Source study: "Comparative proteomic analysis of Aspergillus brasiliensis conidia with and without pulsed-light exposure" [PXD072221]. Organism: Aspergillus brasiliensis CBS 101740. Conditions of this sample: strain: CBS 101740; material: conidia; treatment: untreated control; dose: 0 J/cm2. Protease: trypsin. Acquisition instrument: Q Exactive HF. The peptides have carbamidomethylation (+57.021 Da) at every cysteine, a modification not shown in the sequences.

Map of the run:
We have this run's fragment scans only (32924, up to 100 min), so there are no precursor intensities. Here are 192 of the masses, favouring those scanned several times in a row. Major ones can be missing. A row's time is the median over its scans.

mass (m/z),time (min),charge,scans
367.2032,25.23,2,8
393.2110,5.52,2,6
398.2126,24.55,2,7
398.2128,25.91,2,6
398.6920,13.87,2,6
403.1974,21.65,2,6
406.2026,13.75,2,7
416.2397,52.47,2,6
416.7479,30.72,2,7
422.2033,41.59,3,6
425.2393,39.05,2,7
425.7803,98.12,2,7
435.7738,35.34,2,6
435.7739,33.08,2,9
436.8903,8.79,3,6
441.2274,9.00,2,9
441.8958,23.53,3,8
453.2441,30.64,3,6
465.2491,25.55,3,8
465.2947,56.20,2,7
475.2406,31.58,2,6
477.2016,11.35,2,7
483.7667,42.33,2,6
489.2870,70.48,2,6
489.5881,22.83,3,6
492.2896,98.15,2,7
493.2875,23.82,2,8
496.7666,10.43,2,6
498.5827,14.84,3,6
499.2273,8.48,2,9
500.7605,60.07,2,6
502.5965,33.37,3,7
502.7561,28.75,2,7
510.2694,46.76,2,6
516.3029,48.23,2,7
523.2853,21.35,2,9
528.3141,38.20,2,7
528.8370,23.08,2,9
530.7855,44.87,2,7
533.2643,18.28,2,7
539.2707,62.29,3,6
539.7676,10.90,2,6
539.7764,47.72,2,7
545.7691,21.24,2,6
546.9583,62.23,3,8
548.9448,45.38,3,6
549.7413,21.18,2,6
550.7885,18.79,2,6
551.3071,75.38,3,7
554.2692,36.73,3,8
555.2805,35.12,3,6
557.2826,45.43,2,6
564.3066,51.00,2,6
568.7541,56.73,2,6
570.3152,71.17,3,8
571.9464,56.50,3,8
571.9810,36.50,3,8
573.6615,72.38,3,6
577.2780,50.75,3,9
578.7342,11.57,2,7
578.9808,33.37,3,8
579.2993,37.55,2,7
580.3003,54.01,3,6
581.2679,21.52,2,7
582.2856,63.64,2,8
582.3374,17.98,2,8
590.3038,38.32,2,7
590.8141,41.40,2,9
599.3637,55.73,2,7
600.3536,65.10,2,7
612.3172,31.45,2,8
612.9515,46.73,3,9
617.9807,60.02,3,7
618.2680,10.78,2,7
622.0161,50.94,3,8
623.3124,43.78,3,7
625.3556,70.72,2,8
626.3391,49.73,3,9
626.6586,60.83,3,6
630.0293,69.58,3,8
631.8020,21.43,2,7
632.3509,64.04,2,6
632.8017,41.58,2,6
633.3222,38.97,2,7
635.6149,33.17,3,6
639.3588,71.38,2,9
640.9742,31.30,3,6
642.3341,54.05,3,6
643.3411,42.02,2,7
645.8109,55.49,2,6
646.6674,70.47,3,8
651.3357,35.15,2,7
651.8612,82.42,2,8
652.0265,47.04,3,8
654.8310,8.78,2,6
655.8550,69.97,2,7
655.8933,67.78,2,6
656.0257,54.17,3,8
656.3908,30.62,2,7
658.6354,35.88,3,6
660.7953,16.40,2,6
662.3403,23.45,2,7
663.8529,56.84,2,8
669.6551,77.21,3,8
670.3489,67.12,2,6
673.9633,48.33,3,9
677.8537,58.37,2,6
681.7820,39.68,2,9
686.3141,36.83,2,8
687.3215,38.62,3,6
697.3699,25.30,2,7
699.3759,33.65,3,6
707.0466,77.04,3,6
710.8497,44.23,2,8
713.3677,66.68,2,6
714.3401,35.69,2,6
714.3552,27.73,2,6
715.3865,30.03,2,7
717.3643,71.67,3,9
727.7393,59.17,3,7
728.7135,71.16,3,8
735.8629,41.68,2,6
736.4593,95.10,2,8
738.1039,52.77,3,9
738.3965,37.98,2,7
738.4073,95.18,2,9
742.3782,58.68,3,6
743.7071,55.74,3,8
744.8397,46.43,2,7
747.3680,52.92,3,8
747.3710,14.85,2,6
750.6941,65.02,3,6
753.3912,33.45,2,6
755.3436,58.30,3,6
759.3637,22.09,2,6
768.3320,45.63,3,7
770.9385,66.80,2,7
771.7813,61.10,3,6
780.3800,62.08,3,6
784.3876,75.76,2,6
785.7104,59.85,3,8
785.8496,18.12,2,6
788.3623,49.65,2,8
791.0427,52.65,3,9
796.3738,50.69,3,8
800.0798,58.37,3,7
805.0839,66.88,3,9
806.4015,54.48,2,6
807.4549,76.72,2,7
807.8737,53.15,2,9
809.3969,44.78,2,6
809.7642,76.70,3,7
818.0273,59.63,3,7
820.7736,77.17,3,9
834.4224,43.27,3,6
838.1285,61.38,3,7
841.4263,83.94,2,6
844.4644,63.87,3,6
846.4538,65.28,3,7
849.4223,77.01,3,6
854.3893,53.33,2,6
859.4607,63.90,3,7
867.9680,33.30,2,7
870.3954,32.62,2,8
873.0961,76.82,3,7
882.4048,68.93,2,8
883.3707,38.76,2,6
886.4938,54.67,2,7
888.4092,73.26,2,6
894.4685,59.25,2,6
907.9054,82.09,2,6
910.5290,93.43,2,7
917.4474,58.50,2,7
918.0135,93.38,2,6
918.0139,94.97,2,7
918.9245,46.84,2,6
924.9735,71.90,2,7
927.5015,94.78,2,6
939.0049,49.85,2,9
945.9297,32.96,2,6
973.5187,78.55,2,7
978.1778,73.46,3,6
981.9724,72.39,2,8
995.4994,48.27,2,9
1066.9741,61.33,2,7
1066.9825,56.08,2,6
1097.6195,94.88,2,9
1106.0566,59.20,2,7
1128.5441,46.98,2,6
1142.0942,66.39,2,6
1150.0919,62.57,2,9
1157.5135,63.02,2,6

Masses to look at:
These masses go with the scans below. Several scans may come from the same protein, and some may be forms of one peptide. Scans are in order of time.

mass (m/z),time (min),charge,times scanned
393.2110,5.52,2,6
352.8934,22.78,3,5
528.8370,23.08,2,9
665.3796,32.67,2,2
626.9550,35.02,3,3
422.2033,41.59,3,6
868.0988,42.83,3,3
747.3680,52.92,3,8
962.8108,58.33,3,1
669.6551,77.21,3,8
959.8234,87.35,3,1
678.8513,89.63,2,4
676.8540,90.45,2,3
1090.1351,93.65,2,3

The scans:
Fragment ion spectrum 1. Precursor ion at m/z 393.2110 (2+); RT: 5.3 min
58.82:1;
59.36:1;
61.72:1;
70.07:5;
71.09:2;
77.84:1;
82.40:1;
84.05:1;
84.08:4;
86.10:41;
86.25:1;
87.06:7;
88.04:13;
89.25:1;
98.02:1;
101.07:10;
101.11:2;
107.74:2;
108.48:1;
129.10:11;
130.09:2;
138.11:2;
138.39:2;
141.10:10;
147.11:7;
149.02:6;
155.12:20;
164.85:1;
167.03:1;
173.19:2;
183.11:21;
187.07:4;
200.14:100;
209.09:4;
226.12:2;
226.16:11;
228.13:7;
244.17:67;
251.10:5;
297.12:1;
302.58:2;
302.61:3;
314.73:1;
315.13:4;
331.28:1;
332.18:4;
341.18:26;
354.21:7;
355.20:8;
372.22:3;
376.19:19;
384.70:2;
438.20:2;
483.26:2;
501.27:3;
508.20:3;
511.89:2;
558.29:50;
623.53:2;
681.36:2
Candidates, best first:
1. NIGEQPK, probability 98%
Protein: Phosphatidylserine decarboxylase (ASPBRDRAFT_49221, A0A1L9U396)
Peak assignments: 147.11 -> y1+ +K, 244.17 -> y2+ +P, 372.22 -> y3+ +Q, 501.27 -> y4+ +E, 558.29 -> y5+ +G, 228.13 -> b2+ +NI, 129.10 -> y1-H2O+, 130.09 -> y1-NH3+, 226.16 -> y2-H2O+, 354.21 -> y3-H2O+, 355.20 -> y3-NH3+, 483.26 -> y4-H2O+, 87.06 -> a1+, 200.14 -> a2+, 384.70 -> p-NH3++, 187.07 -> GE internal, 226.12 -> QP internal, 297.12 -> GEQ-H2O internal, 315.13 -> GEQ internal, 70.07 -> immonium P, 84.05 -> immonium E-H2O, 84.08 -> immonium K-NH3, 86.10 -> immonium L/I, 101.07 -> immonium Q, 101.11 -> immonium K

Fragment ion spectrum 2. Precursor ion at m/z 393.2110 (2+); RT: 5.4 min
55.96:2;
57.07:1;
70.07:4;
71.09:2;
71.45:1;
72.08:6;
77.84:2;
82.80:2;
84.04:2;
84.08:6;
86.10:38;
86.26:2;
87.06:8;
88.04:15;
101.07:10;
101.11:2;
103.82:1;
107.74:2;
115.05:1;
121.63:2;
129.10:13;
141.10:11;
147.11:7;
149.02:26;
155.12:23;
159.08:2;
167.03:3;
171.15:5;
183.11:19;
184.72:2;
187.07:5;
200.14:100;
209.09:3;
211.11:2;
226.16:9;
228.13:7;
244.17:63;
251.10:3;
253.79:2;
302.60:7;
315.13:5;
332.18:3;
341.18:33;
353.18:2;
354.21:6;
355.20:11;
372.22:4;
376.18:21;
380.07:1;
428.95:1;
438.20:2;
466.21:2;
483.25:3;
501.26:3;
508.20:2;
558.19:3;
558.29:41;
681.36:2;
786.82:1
The same precursor as scan 1 and at about the same time. The peaks in common include that scan's b2+, y1+, y2+, y3+, y4+ and y5+.
Candidates, best first:
1. NIGEQPK, probability 99%
Protein: Phosphatidylserine decarboxylase (ASPBRDRAFT_49221, A0A1L9U396)
Peak assignments: 147.11 -> y1+ +K, 244.17 -> y2+ +P, 372.22 -> y3+ +Q, 501.26 -> y4+ +E, 558.29 -> y5+ +G, 228.13 -> b2+ +NI, 129.10 -> y1-H2O+, 226.16 -> y2-H2O+, 354.21 -> y3-H2O+, 355.20 -> y3-NH3+, 483.25 -> y4-H2O+, 211.11 -> b2-NH3+, 87.06 -> a1+, 200.14 -> a2+, 159.08 -> GE-CO internal, 187.07 -> GE internal, 315.13 -> GEQ internal, 70.07 -> immonium P, 84.04 -> immonium E-H2O, 84.08 -> immonium K-NH3, 86.10 -> immonium L/I, 101.07 -> immonium Q, 101.11 -> immonium K

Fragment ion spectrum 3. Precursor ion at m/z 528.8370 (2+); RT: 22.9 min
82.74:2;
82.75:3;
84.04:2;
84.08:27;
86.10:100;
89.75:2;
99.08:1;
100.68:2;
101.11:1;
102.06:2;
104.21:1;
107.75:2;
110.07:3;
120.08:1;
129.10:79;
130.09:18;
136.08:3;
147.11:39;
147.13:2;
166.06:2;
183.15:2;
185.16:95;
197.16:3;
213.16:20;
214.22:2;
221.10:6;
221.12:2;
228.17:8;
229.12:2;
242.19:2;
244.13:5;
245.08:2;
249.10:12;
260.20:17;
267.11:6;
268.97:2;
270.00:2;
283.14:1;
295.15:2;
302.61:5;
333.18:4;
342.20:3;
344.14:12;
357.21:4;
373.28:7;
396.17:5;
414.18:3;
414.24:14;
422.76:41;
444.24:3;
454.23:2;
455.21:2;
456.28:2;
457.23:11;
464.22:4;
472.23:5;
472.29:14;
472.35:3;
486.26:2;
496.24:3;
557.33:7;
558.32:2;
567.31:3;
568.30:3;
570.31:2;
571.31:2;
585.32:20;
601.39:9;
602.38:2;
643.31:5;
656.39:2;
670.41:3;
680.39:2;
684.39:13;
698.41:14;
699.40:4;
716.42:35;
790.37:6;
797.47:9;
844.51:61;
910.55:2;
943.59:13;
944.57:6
Candidates, best first:
1. IVKDEVILK, probability 99%
Protein: Phosphatidylserine decarboxylase (ASPBRDRAFT_49221, A0A1L9U396)
Peak assignments: 147.11 -> y1+ +K, 260.20 -> y2+ +L, 373.28 -> y3+ +I, 472.35 -> y4+ +V, 601.39 -> y5+ +E, 716.42 -> y6+ +D, 844.51 -> y7+ +K, 422.76 -> y7++, 943.59 -> y8+ +V, 472.29 -> y8++, 213.16 -> b2+ +IV, 456.28 -> b4+ +KD, 585.32 -> b5+ +E, 684.39 -> b6+ +V, 797.47 -> b7+ +I, 129.10 -> y1-H2O+, 130.09 -> y1-NH3+, 242.19 -> y2-H2O+, 698.41 -> y6-H2O+, 414.24 -> y7-NH3++, 567.31 -> b5-H2O+, 568.30 -> b5-NH3+, 185.16 -> a2+, 557.33 -> a5+, 656.39 -> a6+, 228.17 -> VK internal, 229.12 -> EV internal, 244.13 -> KD internal, 245.08 -> DE internal, 342.20 -> EVI internal, 344.14 -> DEV internal, 457.23 -> DEVI internal, 84.04 -> immonium E-H2O, 84.08 -> immonium K-NH3, 86.10 -> immonium L/I, 101.11 -> immonium K, 102.06 -> immonium E

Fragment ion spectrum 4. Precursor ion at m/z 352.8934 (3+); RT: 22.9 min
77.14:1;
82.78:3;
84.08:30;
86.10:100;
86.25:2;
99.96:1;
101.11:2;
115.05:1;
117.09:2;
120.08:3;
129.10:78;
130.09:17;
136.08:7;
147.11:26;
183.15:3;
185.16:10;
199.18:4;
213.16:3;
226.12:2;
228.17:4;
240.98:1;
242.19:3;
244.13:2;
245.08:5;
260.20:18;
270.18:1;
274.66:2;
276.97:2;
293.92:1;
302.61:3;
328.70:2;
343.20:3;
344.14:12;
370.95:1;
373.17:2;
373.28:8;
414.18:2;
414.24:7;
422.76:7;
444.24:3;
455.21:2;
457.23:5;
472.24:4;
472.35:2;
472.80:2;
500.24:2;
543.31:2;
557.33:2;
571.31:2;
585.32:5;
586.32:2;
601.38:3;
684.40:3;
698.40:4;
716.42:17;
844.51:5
Same neutral mass as scan 3, at another charge and at about the same time. Shared peaks include scan 3's y1+, y2+, y3+, y4+, y5+, y6+, y7+ and y7++.
Candidates, best first:
1. IVKDEVILK, probability 99%
Protein: Phosphatidylserine decarboxylase (ASPBRDRAFT_49221, A0A1L9U396)
Peak assignments: 147.11 -> y1+ +K, 260.20 -> y2+ +L, 373.28 -> y3+ +I, 472.35 -> y4+ +V, 601.38 -> y5+ +E, 716.42 -> y6+ +D, 844.51 -> y7+ +K, 422.76 -> y7++, 213.16 -> b2+ +IV, 585.32 -> b5+ +KDE, 684.40 -> b6+ +V, 129.10 -> y1-H2O+, 130.09 -> y1-NH3+, 242.19 -> y2-H2O+, 698.40 -> y6-H2O+, 414.24 -> y7-NH3++, 185.16 -> a2+, 557.33 -> a5+, 228.17 -> VK internal, 244.13 -> KD internal, 245.08 -> DE internal, 343.20 -> VKD internal, 344.14 -> DEV internal, 373.17 -> KDE internal, 457.23 -> DEVI internal, 472.24 -> VKDE internal, 84.08 -> immonium K-NH3, 86.10 -> immonium L/I, 101.11 -> immonium K

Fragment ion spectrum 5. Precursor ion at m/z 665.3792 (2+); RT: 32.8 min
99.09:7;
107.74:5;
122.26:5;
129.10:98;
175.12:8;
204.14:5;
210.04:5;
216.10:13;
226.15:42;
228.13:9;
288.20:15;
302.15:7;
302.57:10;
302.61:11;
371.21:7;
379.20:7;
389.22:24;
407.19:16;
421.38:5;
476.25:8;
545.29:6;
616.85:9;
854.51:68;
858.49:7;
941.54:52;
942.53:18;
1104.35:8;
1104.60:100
Candidates, best first:
1. PKYSPIVQELR, probability 99%
Protein: Phosphatidylserine decarboxylase (ASPBRDRAFT_49221, A0A1L9U396)
Peak assignments: 175.12 -> y1+ +R, 288.20 -> y2+ +L, 854.51 -> y7+, 941.54 -> y8+ +S, 1104.60 -> y9+ +Y, 616.85 -> y10++ +K, 226.15 -> b2+ +PK, 389.22 -> b3+ +Y, 476.25 -> b4+ +S, 371.21 -> b3-H2O+, 228.13 -> VQ internal, 379.20 -> KYS internal

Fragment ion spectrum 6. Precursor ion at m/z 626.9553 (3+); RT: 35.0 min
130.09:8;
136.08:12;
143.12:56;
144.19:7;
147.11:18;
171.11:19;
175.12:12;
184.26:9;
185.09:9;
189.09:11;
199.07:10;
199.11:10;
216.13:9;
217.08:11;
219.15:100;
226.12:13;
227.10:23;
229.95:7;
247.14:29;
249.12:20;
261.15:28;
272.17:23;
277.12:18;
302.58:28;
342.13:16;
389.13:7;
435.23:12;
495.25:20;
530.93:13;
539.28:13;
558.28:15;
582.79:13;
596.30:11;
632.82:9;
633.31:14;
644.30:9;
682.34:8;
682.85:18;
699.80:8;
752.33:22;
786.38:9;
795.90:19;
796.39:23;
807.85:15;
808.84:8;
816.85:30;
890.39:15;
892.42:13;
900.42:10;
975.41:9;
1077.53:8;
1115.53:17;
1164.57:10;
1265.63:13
Candidates, best first:
1. VFESEGDSKNW(+3.99)TSFNK, probability 90%
Protein: Phosphatidylserine decarboxylase (ASPBRDRAFT_49221, A0A1L9U396)
Peak assignments: 147.11 -> y1+ +K, 261.15 -> y2+ +N, 495.25 -> y4+ +SF, 596.30 -> y5+ +T, 786.38 -> y6+ +W(+3.99), 900.42 -> y7+ +N, 558.28 -> y9++ +SK, 644.30 -> y11++ +GD, 752.33 -> y13++ +SE, 816.85 -> y14++ +E, 890.39 -> y15++ +F, 247.14 -> b2+ +VF, 130.09 -> y1-NH3+, 807.85 -> y14-H2O++, 219.15 -> a2+, 389.13 -> SEGD internal

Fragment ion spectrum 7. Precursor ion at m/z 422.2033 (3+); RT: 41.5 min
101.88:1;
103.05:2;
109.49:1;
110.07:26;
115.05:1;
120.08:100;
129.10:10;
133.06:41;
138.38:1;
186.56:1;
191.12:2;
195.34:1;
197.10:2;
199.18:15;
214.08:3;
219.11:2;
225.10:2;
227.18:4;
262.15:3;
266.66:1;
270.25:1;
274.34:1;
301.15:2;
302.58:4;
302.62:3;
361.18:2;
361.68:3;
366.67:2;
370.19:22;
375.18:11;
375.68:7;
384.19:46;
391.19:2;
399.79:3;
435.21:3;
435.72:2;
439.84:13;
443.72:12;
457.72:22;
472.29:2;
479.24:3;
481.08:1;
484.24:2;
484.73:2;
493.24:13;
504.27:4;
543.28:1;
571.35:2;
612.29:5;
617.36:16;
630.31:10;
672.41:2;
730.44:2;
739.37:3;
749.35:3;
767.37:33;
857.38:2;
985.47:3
Candidates, best first:
1. KGDEISHFAFGG, probability 99%
Protein: Phosphatidylserine decarboxylase (ASPBRDRAFT_49221, A0A1L9U396)
Peak assignments: 133.06 -> y2+ +GG, 301.15 -> b3+ +KGD, 543.28 -> b5+ +EI, 630.31 -> b6+ +S, 767.37 -> b7+ +H, 384.19 -> b7++, 457.72 -> b8++ +F, 985.47 -> b9+ +A, 493.24 -> b9++, 115.05 -> y2-H2O+, 612.29 -> b6-H2O+, 749.35 -> b7-H2O+, 375.18 -> b7-H2O++, 375.68 -> b7-NH3++, 484.24 -> b9-H2O++, 484.73 -> b9-NH3++, 739.37 -> a7+, 191.12 -> FA-CO internal, 197.10 -> SH-CO internal, 219.11 -> FA internal, 225.10 -> SH internal, 110.07 -> immonium H, 120.08 -> immonium F

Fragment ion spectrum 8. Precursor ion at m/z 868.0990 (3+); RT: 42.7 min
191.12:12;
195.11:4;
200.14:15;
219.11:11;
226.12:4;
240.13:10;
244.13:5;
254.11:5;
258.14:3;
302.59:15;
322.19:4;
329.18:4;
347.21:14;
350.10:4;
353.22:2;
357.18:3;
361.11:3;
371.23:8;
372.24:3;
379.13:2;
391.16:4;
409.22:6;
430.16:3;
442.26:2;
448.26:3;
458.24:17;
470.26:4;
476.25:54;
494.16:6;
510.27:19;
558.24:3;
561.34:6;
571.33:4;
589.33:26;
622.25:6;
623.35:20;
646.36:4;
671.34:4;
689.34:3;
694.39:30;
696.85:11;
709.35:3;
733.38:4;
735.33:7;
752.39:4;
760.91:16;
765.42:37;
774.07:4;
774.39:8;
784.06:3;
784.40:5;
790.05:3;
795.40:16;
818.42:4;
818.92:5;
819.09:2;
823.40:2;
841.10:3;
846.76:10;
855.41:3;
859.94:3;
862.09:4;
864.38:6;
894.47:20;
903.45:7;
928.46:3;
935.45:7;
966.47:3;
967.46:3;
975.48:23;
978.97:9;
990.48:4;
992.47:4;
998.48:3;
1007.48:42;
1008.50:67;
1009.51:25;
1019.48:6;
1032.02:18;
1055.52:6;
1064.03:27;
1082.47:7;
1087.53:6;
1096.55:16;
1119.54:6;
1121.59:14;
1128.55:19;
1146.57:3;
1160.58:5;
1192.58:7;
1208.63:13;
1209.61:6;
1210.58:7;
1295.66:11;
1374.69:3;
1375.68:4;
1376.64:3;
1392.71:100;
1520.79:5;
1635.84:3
Candidates, best first:
1. FAKEIGSSM(+15.99)DKPSSINEAAITSFR, probability 99%
Protein: Phosphatidylserine decarboxylase (ASPBRDRAFT_49221, A0A1L9U396)
Peak assignments: 322.19 -> y2+ +FR, 409.22 -> y3+ +S, 510.27 -> y4+ +T, 623.35 -> y5+ +I, 694.39 -> y6+ +A, 765.42 -> y7+ +A, 894.47 -> y8+ +E, 1008.50 -> y9+ +N, 1121.59 -> y10+ +I, 1208.63 -> y11+ +S, 1295.66 -> y12+ +S, 1392.71 -> y13+ +P, 696.85 -> y13++, 1520.79 -> y14+ +K, 760.91 -> y14++, 1635.84 -> y15+ +D, 818.42 -> y15++, 935.45 -> y17++ +SM(+15.99), 978.97 -> y18++ +S, 1007.48 -> y19++ +G, 1064.03 -> y20++ +I, 1128.55 -> y21++ +E, 1192.58 -> y22++ +K, 795.40 -> y22+++, 219.11 -> b2+ +FA, 347.21 -> b3+ +K, 476.25 -> b4+ +E, 589.33 -> b5+ +I, 646.36 -> b6+ +G, 733.38 -> b7+ +S, 967.46 -> b9+ +SM(+15.99), 1082.47 -> b10+ +D, 1210.58 -> b11+ +K, 990.48 -> b19++, 1374.69 -> y13-H2O+, 1375.68 -> y13-NH3+, 752.39 -> y14-NH3++, 903.45 -> y17-CH4SO++, 975.48 -> y19-CH4SO++, 998.48 -> y19-H2O++, 1032.02 -> y20-CH4SO++, 1055.52 -> y20-NH3++, 1096.55 -> y21-CH4SO++, 1119.54 -> y21-H2O++, 458.24 -> b4-H2O+, 571.33 -> b5-H2O+, 1376.64 -> b13-H2O+, 191.12 -> a2+, 448.26 -> a4+, 561.34 -> a5+, 846.76 -> p-CH4SO+++, 862.09 -> p-H2O+++, 200.14 -> AK internal, 240.13 -> KE-H2O internal, 244.13 -> DK internal, 258.14 -> KE internal, 329.18 -> AKE internal, 350.10 -> SM(+15.99)D internal, 353.22 -> KEI-H2O internal, 357.18 -> INE internal, 371.23 -> KEI internal, 379.13 -> GSSM(+15.99) internal, 391.16 -> M(+15.99)DK internal, 442.26 -> AKEI internal, 818.92 -> y15++ iso1

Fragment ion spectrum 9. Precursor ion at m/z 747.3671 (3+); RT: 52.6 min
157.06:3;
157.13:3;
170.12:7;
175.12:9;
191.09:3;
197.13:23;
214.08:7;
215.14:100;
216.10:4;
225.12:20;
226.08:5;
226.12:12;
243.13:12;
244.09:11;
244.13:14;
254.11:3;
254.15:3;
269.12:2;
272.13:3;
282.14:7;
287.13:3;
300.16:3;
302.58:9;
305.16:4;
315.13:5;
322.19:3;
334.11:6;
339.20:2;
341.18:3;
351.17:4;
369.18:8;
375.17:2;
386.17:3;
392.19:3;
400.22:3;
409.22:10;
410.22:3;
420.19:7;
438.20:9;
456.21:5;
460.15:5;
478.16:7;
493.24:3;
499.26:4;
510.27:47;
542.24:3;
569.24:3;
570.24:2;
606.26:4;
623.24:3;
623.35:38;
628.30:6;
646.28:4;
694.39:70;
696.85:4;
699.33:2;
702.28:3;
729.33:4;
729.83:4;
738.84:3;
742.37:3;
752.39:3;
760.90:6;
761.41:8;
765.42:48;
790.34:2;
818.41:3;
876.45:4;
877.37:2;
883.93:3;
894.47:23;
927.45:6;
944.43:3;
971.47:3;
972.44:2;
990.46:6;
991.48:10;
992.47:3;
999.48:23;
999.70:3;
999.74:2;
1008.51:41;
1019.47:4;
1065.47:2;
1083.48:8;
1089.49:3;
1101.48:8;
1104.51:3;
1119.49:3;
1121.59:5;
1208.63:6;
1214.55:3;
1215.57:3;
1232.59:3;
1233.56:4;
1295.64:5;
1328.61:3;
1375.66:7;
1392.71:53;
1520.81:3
Compared with scan 8, this peptide measures about 362.20 Da lighter. Recurring here: scan 8's y10+, y11+, y12+, y13+, y13++, y14+, y14++ and y15++.
Candidates, best first:
1. EIGSSMDKPSSINEAAITSFR, probability 99%
Protein: Phosphatidylserine decarboxylase (ASPBRDRAFT_49221, A0A1L9U396)
Peak assignments: 175.12 -> y1+ +R, 322.19 -> y2+ +F, 409.22 -> y3+ +S, 510.27 -> y4+ +T, 623.35 -> y5+ +I, 694.39 -> y6+ +A, 765.42 -> y7+ +A, 894.47 -> y8+ +E, 1008.51 -> y9+ +N, 1121.59 -> y10+ +I, 1208.63 -> y11+ +S, 1295.64 -> y12+ +S, 1392.71 -> y13+ +P, 696.85 -> y13++, 1520.81 -> y14+ +K, 760.90 -> y14++, 818.41 -> y15++ +D, 883.93 -> y16++ +M, 927.45 -> y17++ +S, 999.48 -> y19++ +GS, 243.13 -> b2+ +EI, 300.16 -> b3+ +G, 1119.49 -> b11+, 1232.59 -> b12+ +I, 305.16 -> y2-NH3+, 392.19 -> y3-NH3+, 493.24 -> y4-NH3+, 876.45 -> y8-H2O+, 991.48 -> y9-NH3+, 1375.66 -> y13-NH3+, 752.39 -> y14-NH3++, 990.46 -> y19-H2O++, 225.12 -> b2-H2O+, 282.14 -> b3-H2O+, 369.18 -> b4-H2O+, 456.21 -> b5-H2O+, 702.28 -> b7-H2O+, 1101.48 -> b11-H2O+, 1214.55 -> b12-H2O+, 1215.57 -> b12-NH3+, 1328.61 -> b13-H2O+, 729.33 -> b14-H2O++, 729.83 -> b14-NH3++, 215.14 -> a2+, 216.10 -> NE-CO internal, 226.08 -> NE-H2O internal, 244.09 -> NE internal, 244.13 -> DK internal, 254.11 -> PSS-H2O internal, 272.13 -> PSS internal, 315.13 -> NEA internal, 334.11 -> SMD internal, 341.18 -> DKP internal, 375.17 -> MDK internal, 386.17 -> NEAA internal, 400.22 -> KPSS internal, 628.30 -> PSSINE internal

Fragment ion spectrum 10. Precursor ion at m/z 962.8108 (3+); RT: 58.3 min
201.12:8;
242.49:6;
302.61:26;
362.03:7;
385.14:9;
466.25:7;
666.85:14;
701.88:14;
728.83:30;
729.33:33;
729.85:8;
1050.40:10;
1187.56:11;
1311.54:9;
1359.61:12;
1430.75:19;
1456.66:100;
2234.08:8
Candidates, best first: no reliable match

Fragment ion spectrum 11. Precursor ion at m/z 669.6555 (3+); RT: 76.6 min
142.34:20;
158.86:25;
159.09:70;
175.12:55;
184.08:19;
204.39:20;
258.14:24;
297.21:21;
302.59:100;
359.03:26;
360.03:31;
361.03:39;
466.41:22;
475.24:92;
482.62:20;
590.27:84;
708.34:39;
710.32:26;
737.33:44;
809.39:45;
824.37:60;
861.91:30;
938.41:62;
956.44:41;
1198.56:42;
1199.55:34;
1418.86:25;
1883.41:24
Candidates, best first:
1. DGLWTHVFLNSFDYHR, probability 99%
Protein: Phosphatidylserine decarboxylase (ASPBRDRAFT_49221, A0A1L9U396)
Peak assignments: 175.12 -> y1+ +R, 475.24 -> y3+ +YH, 590.27 -> y4+ +D, 737.33 -> y5+ +F, 824.37 -> y6+ +S, 938.41 -> y7+ +N, 1198.56 -> y9+ +FL, 710.32 -> b6+, 809.39 -> b7+ +V, 258.14 -> a3+, 159.09 -> immonium W

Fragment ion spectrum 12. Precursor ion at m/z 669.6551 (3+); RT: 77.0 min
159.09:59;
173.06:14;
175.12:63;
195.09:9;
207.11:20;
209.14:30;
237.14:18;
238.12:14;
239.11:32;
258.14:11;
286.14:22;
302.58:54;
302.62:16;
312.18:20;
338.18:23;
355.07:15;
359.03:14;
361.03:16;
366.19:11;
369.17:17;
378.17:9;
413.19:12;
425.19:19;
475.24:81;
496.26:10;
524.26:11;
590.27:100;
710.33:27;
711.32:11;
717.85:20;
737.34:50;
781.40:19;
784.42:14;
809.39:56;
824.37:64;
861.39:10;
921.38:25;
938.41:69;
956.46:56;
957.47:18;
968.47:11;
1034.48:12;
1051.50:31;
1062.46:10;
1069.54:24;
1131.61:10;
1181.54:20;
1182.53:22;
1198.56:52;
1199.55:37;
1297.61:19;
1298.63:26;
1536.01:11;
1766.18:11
Same precursor as scan 11 and at about the same time. Shared peaks include that scan's b7+, y1+, y3+, y4+, y5+, y6+, y7+ and y9+.
Candidates, best first:
1. DGLWTHVFLNSFDYHR, probability 99%
Protein: Phosphatidylserine decarboxylase (ASPBRDRAFT_49221, A0A1L9U396)
Peak assignments: 175.12 -> y1+ +R, 312.18 -> y2+ +H, 475.24 -> y3+ +Y, 238.12 -> y3++, 590.27 -> y4+ +D, 737.34 -> y5+ +F, 369.17 -> y5++, 824.37 -> y6+ +S, 938.41 -> y7+ +N, 1051.50 -> y8+ +L, 1198.56 -> y9+ +F, 1297.61 -> y10+ +V, 717.85 -> y11++ +H, 173.06 -> b2+ +DG, 286.14 -> b3+ +L, 710.33 -> b6+ +WTH, 809.39 -> b7+ +V, 956.46 -> b8+ +F, 1069.54 -> b9+ +L, 921.38 -> y7-NH3+, 1034.48 -> y8-NH3+, 1181.54 -> y9-NH3+, 258.14 -> a3+, 781.40 -> a7+, 209.14 -> HV-CO internal, 237.14 -> HV internal, 239.11 -> TH internal, 425.19 -> WTH internal, 159.09 -> immonium W, 1182.53 -> y9-NH3+ iso1

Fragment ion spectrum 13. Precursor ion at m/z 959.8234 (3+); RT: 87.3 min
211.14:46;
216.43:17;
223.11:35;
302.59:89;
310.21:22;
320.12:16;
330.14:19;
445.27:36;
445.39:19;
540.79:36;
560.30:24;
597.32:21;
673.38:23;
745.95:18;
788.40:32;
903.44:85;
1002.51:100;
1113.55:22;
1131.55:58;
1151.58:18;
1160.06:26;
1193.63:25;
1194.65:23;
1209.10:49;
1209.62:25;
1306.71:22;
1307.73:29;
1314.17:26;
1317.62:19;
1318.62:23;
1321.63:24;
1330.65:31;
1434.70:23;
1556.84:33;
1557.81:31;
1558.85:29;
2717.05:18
Candidates, best first:
1. YSPIVQELRDELLW(+3.99)EVDDLDQAVK, probability 90%
Protein: Phosphatidylserine decarboxylase (ASPBRDRAFT_49221, A0A1L9U396)
Peak assignments: 445.27 -> y4+, 673.38 -> y6+ +LD, 788.40 -> y7+ +D, 903.44 -> y8+ +D, 1002.51 -> y9+ +V, 1131.55 -> y10+ +E, 1321.63 -> y11+ +W(+3.99), 1434.70 -> y12+ +L, 1209.10 -> y20++, 1314.17 -> y22++ +PI, 560.30 -> b5+, 1330.65 -> b11+, 1556.84 -> b13+ +LL, 1113.55 -> y10-H2O+, 330.14 -> b3-H2O+, 223.11 -> a2+, 211.14 -> PI internal, 310.21 -> PIV internal, 320.12 -> W(+3.99)E internal

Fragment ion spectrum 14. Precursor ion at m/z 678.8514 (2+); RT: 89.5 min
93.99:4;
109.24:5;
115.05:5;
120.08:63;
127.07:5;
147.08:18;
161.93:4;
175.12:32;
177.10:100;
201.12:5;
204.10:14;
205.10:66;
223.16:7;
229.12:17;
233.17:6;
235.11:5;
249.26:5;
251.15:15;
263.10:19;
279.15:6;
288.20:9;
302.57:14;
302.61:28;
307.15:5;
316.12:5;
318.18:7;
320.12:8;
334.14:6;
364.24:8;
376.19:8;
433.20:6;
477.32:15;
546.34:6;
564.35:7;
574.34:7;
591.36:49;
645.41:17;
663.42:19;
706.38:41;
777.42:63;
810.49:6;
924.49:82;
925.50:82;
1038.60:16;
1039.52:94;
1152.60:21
Candidates, best first:
1. GFLDFADW(+3.99)LIR, probability 90%
Protein: Phosphatidylserine decarboxylase (ASPBRDRAFT_49221, A0A1L9U396)
Peak assignments: 175.12 -> y1+ +R, 288.20 -> y2+ +I, 591.36 -> y4+ +W(+3.99)L, 706.38 -> y5+ +D, 777.42 -> y6+ +A, 924.49 -> y7+ +F, 1039.52 -> y8+ +D, 1152.60 -> y9+ +L, 205.10 -> b2+ +GF, 318.18 -> b3+ +L, 433.20 -> b4+ +D, 574.34 -> y4-NH3+, 177.10 -> a2+, 201.12 -> LD-CO internal, 229.12 -> LD internal, 235.11 -> DF-CO internal, 263.10 -> DF internal, 376.19 -> FLD internal, 120.08 -> immonium F

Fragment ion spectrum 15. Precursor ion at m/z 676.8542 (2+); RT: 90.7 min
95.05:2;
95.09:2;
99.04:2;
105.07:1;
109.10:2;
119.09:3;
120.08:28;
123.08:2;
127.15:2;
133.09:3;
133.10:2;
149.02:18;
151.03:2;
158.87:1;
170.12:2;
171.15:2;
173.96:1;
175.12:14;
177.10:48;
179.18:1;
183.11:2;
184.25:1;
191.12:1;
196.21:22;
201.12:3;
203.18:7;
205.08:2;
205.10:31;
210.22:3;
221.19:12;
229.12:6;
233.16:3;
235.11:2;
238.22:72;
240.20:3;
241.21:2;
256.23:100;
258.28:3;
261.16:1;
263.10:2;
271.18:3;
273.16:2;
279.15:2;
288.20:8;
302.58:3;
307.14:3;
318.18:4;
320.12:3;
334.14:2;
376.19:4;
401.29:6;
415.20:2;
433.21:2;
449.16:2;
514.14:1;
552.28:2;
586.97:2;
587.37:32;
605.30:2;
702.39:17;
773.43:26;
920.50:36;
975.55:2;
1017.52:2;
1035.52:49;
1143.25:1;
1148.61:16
Relative to scan 14, this peptide measures about 3.99 Da lighter. Shared peaks include scan 14's b2+, b3+, b4+, y1+ and y2+. Shifted by that mass: scan 14's y4+ to 587.37, y5+ to 702.39, y6+ to 773.43, y7+ to 920.50, y8+ to 1035.52.
Candidates, best first:
1. GFLDFADWLIR, probability 99%
Protein: Phosphatidylserine decarboxylase (ASPBRDRAFT_49221, A0A1L9U396)
Peak assignments: 175.12 -> y1+ +R, 288.20 -> y2+ +I, 401.29 -> y3+ +L, 587.37 -> y4+ +W, 702.39 -> y5+ +D, 773.43 -> y6+ +A, 920.50 -> y7+ +F, 1035.52 -> y8+ +D, 1148.61 -> y9+ +L, 205.10 -> b2+ +GF, 318.18 -> b3+ +L, 433.21 -> b4+ +D, 271.18 -> y2-NH3+, 1017.52 -> y8-H2O+, 415.20 -> b4-H2O+, 177.10 -> a2+, 201.12 -> LD-CO internal, 229.12 -> LD internal, 233.16 -> FL-CO internal, 235.11 -> DF-CO internal, 261.16 -> FL internal, 263.10 -> DF internal, 334.14 -> DFA internal, 376.19 -> FLD internal, 449.16 -> DFAD internal, 120.08 -> immonium F

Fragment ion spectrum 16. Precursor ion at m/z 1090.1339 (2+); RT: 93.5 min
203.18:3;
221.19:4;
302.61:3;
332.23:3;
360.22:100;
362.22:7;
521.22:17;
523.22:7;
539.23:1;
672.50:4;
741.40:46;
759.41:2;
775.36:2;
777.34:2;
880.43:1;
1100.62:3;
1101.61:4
Candidates, best first: unassigned

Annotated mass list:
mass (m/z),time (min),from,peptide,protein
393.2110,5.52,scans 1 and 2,NIGEQPK,Phosphatidylserine decarboxylase (A0A1L9U396)
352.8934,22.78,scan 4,IVKDEVILK,Phosphatidylserine decarboxylase (A0A1L9U396)
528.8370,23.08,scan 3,IVKDEVILK,Phosphatidylserine decarboxylase (A0A1L9U396)
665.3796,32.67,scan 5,PKYSPIVQELR,Phosphatidylserine decarboxylase (A0A1L9U396)
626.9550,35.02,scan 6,VFESEGDSKNW(+3.99)TSFNK,Phosphatidylserine decarboxylase (A0A1L9U396)
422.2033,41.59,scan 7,KGDEISHFAFGG,Phosphatidylserine decarboxylase (A0A1L9U396)
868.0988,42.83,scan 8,FAKEIGSSM(+15.99)DKPSSINEAAITSFR,Phosphatidylserine decarboxylase (A0A1L9U396)
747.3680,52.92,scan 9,EIGSSMDKPSSINEAAITSFR,Phosphatidylserine decarboxylase (A0A1L9U396)
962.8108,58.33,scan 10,not assigned,-
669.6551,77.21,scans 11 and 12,DGLWTHVFLNSFDYHR,Phosphatidylserine decarboxylase (A0A1L9U396)
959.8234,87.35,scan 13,YSPIVQELRDELLW(+3.99)EVDDLDQAVK,Phosphatidylserine decarboxylase (A0A1L9U396)
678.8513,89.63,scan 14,GFLDFADW(+3.99)LIR,Phosphatidylserine decarboxylase (A0A1L9U396)
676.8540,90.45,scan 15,GFLDFADWLIR,Phosphatidylserine decarboxylase (A0A1L9U396)
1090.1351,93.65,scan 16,not assigned,-

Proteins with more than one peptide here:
- Scans 1, 2, 3, 4, 5, 6, 7, 8, 9, 11, 12, 13, 14 and 15: 10 peptides of Phosphatidylserine decarboxylase (ASPBRDRAFT_49221, A0A1L9U396). These scans cover residues 2-27, 47-57, 112-135, 142-157, 207-215, 247-262, 303-309 and 370-381 of its 437 residues.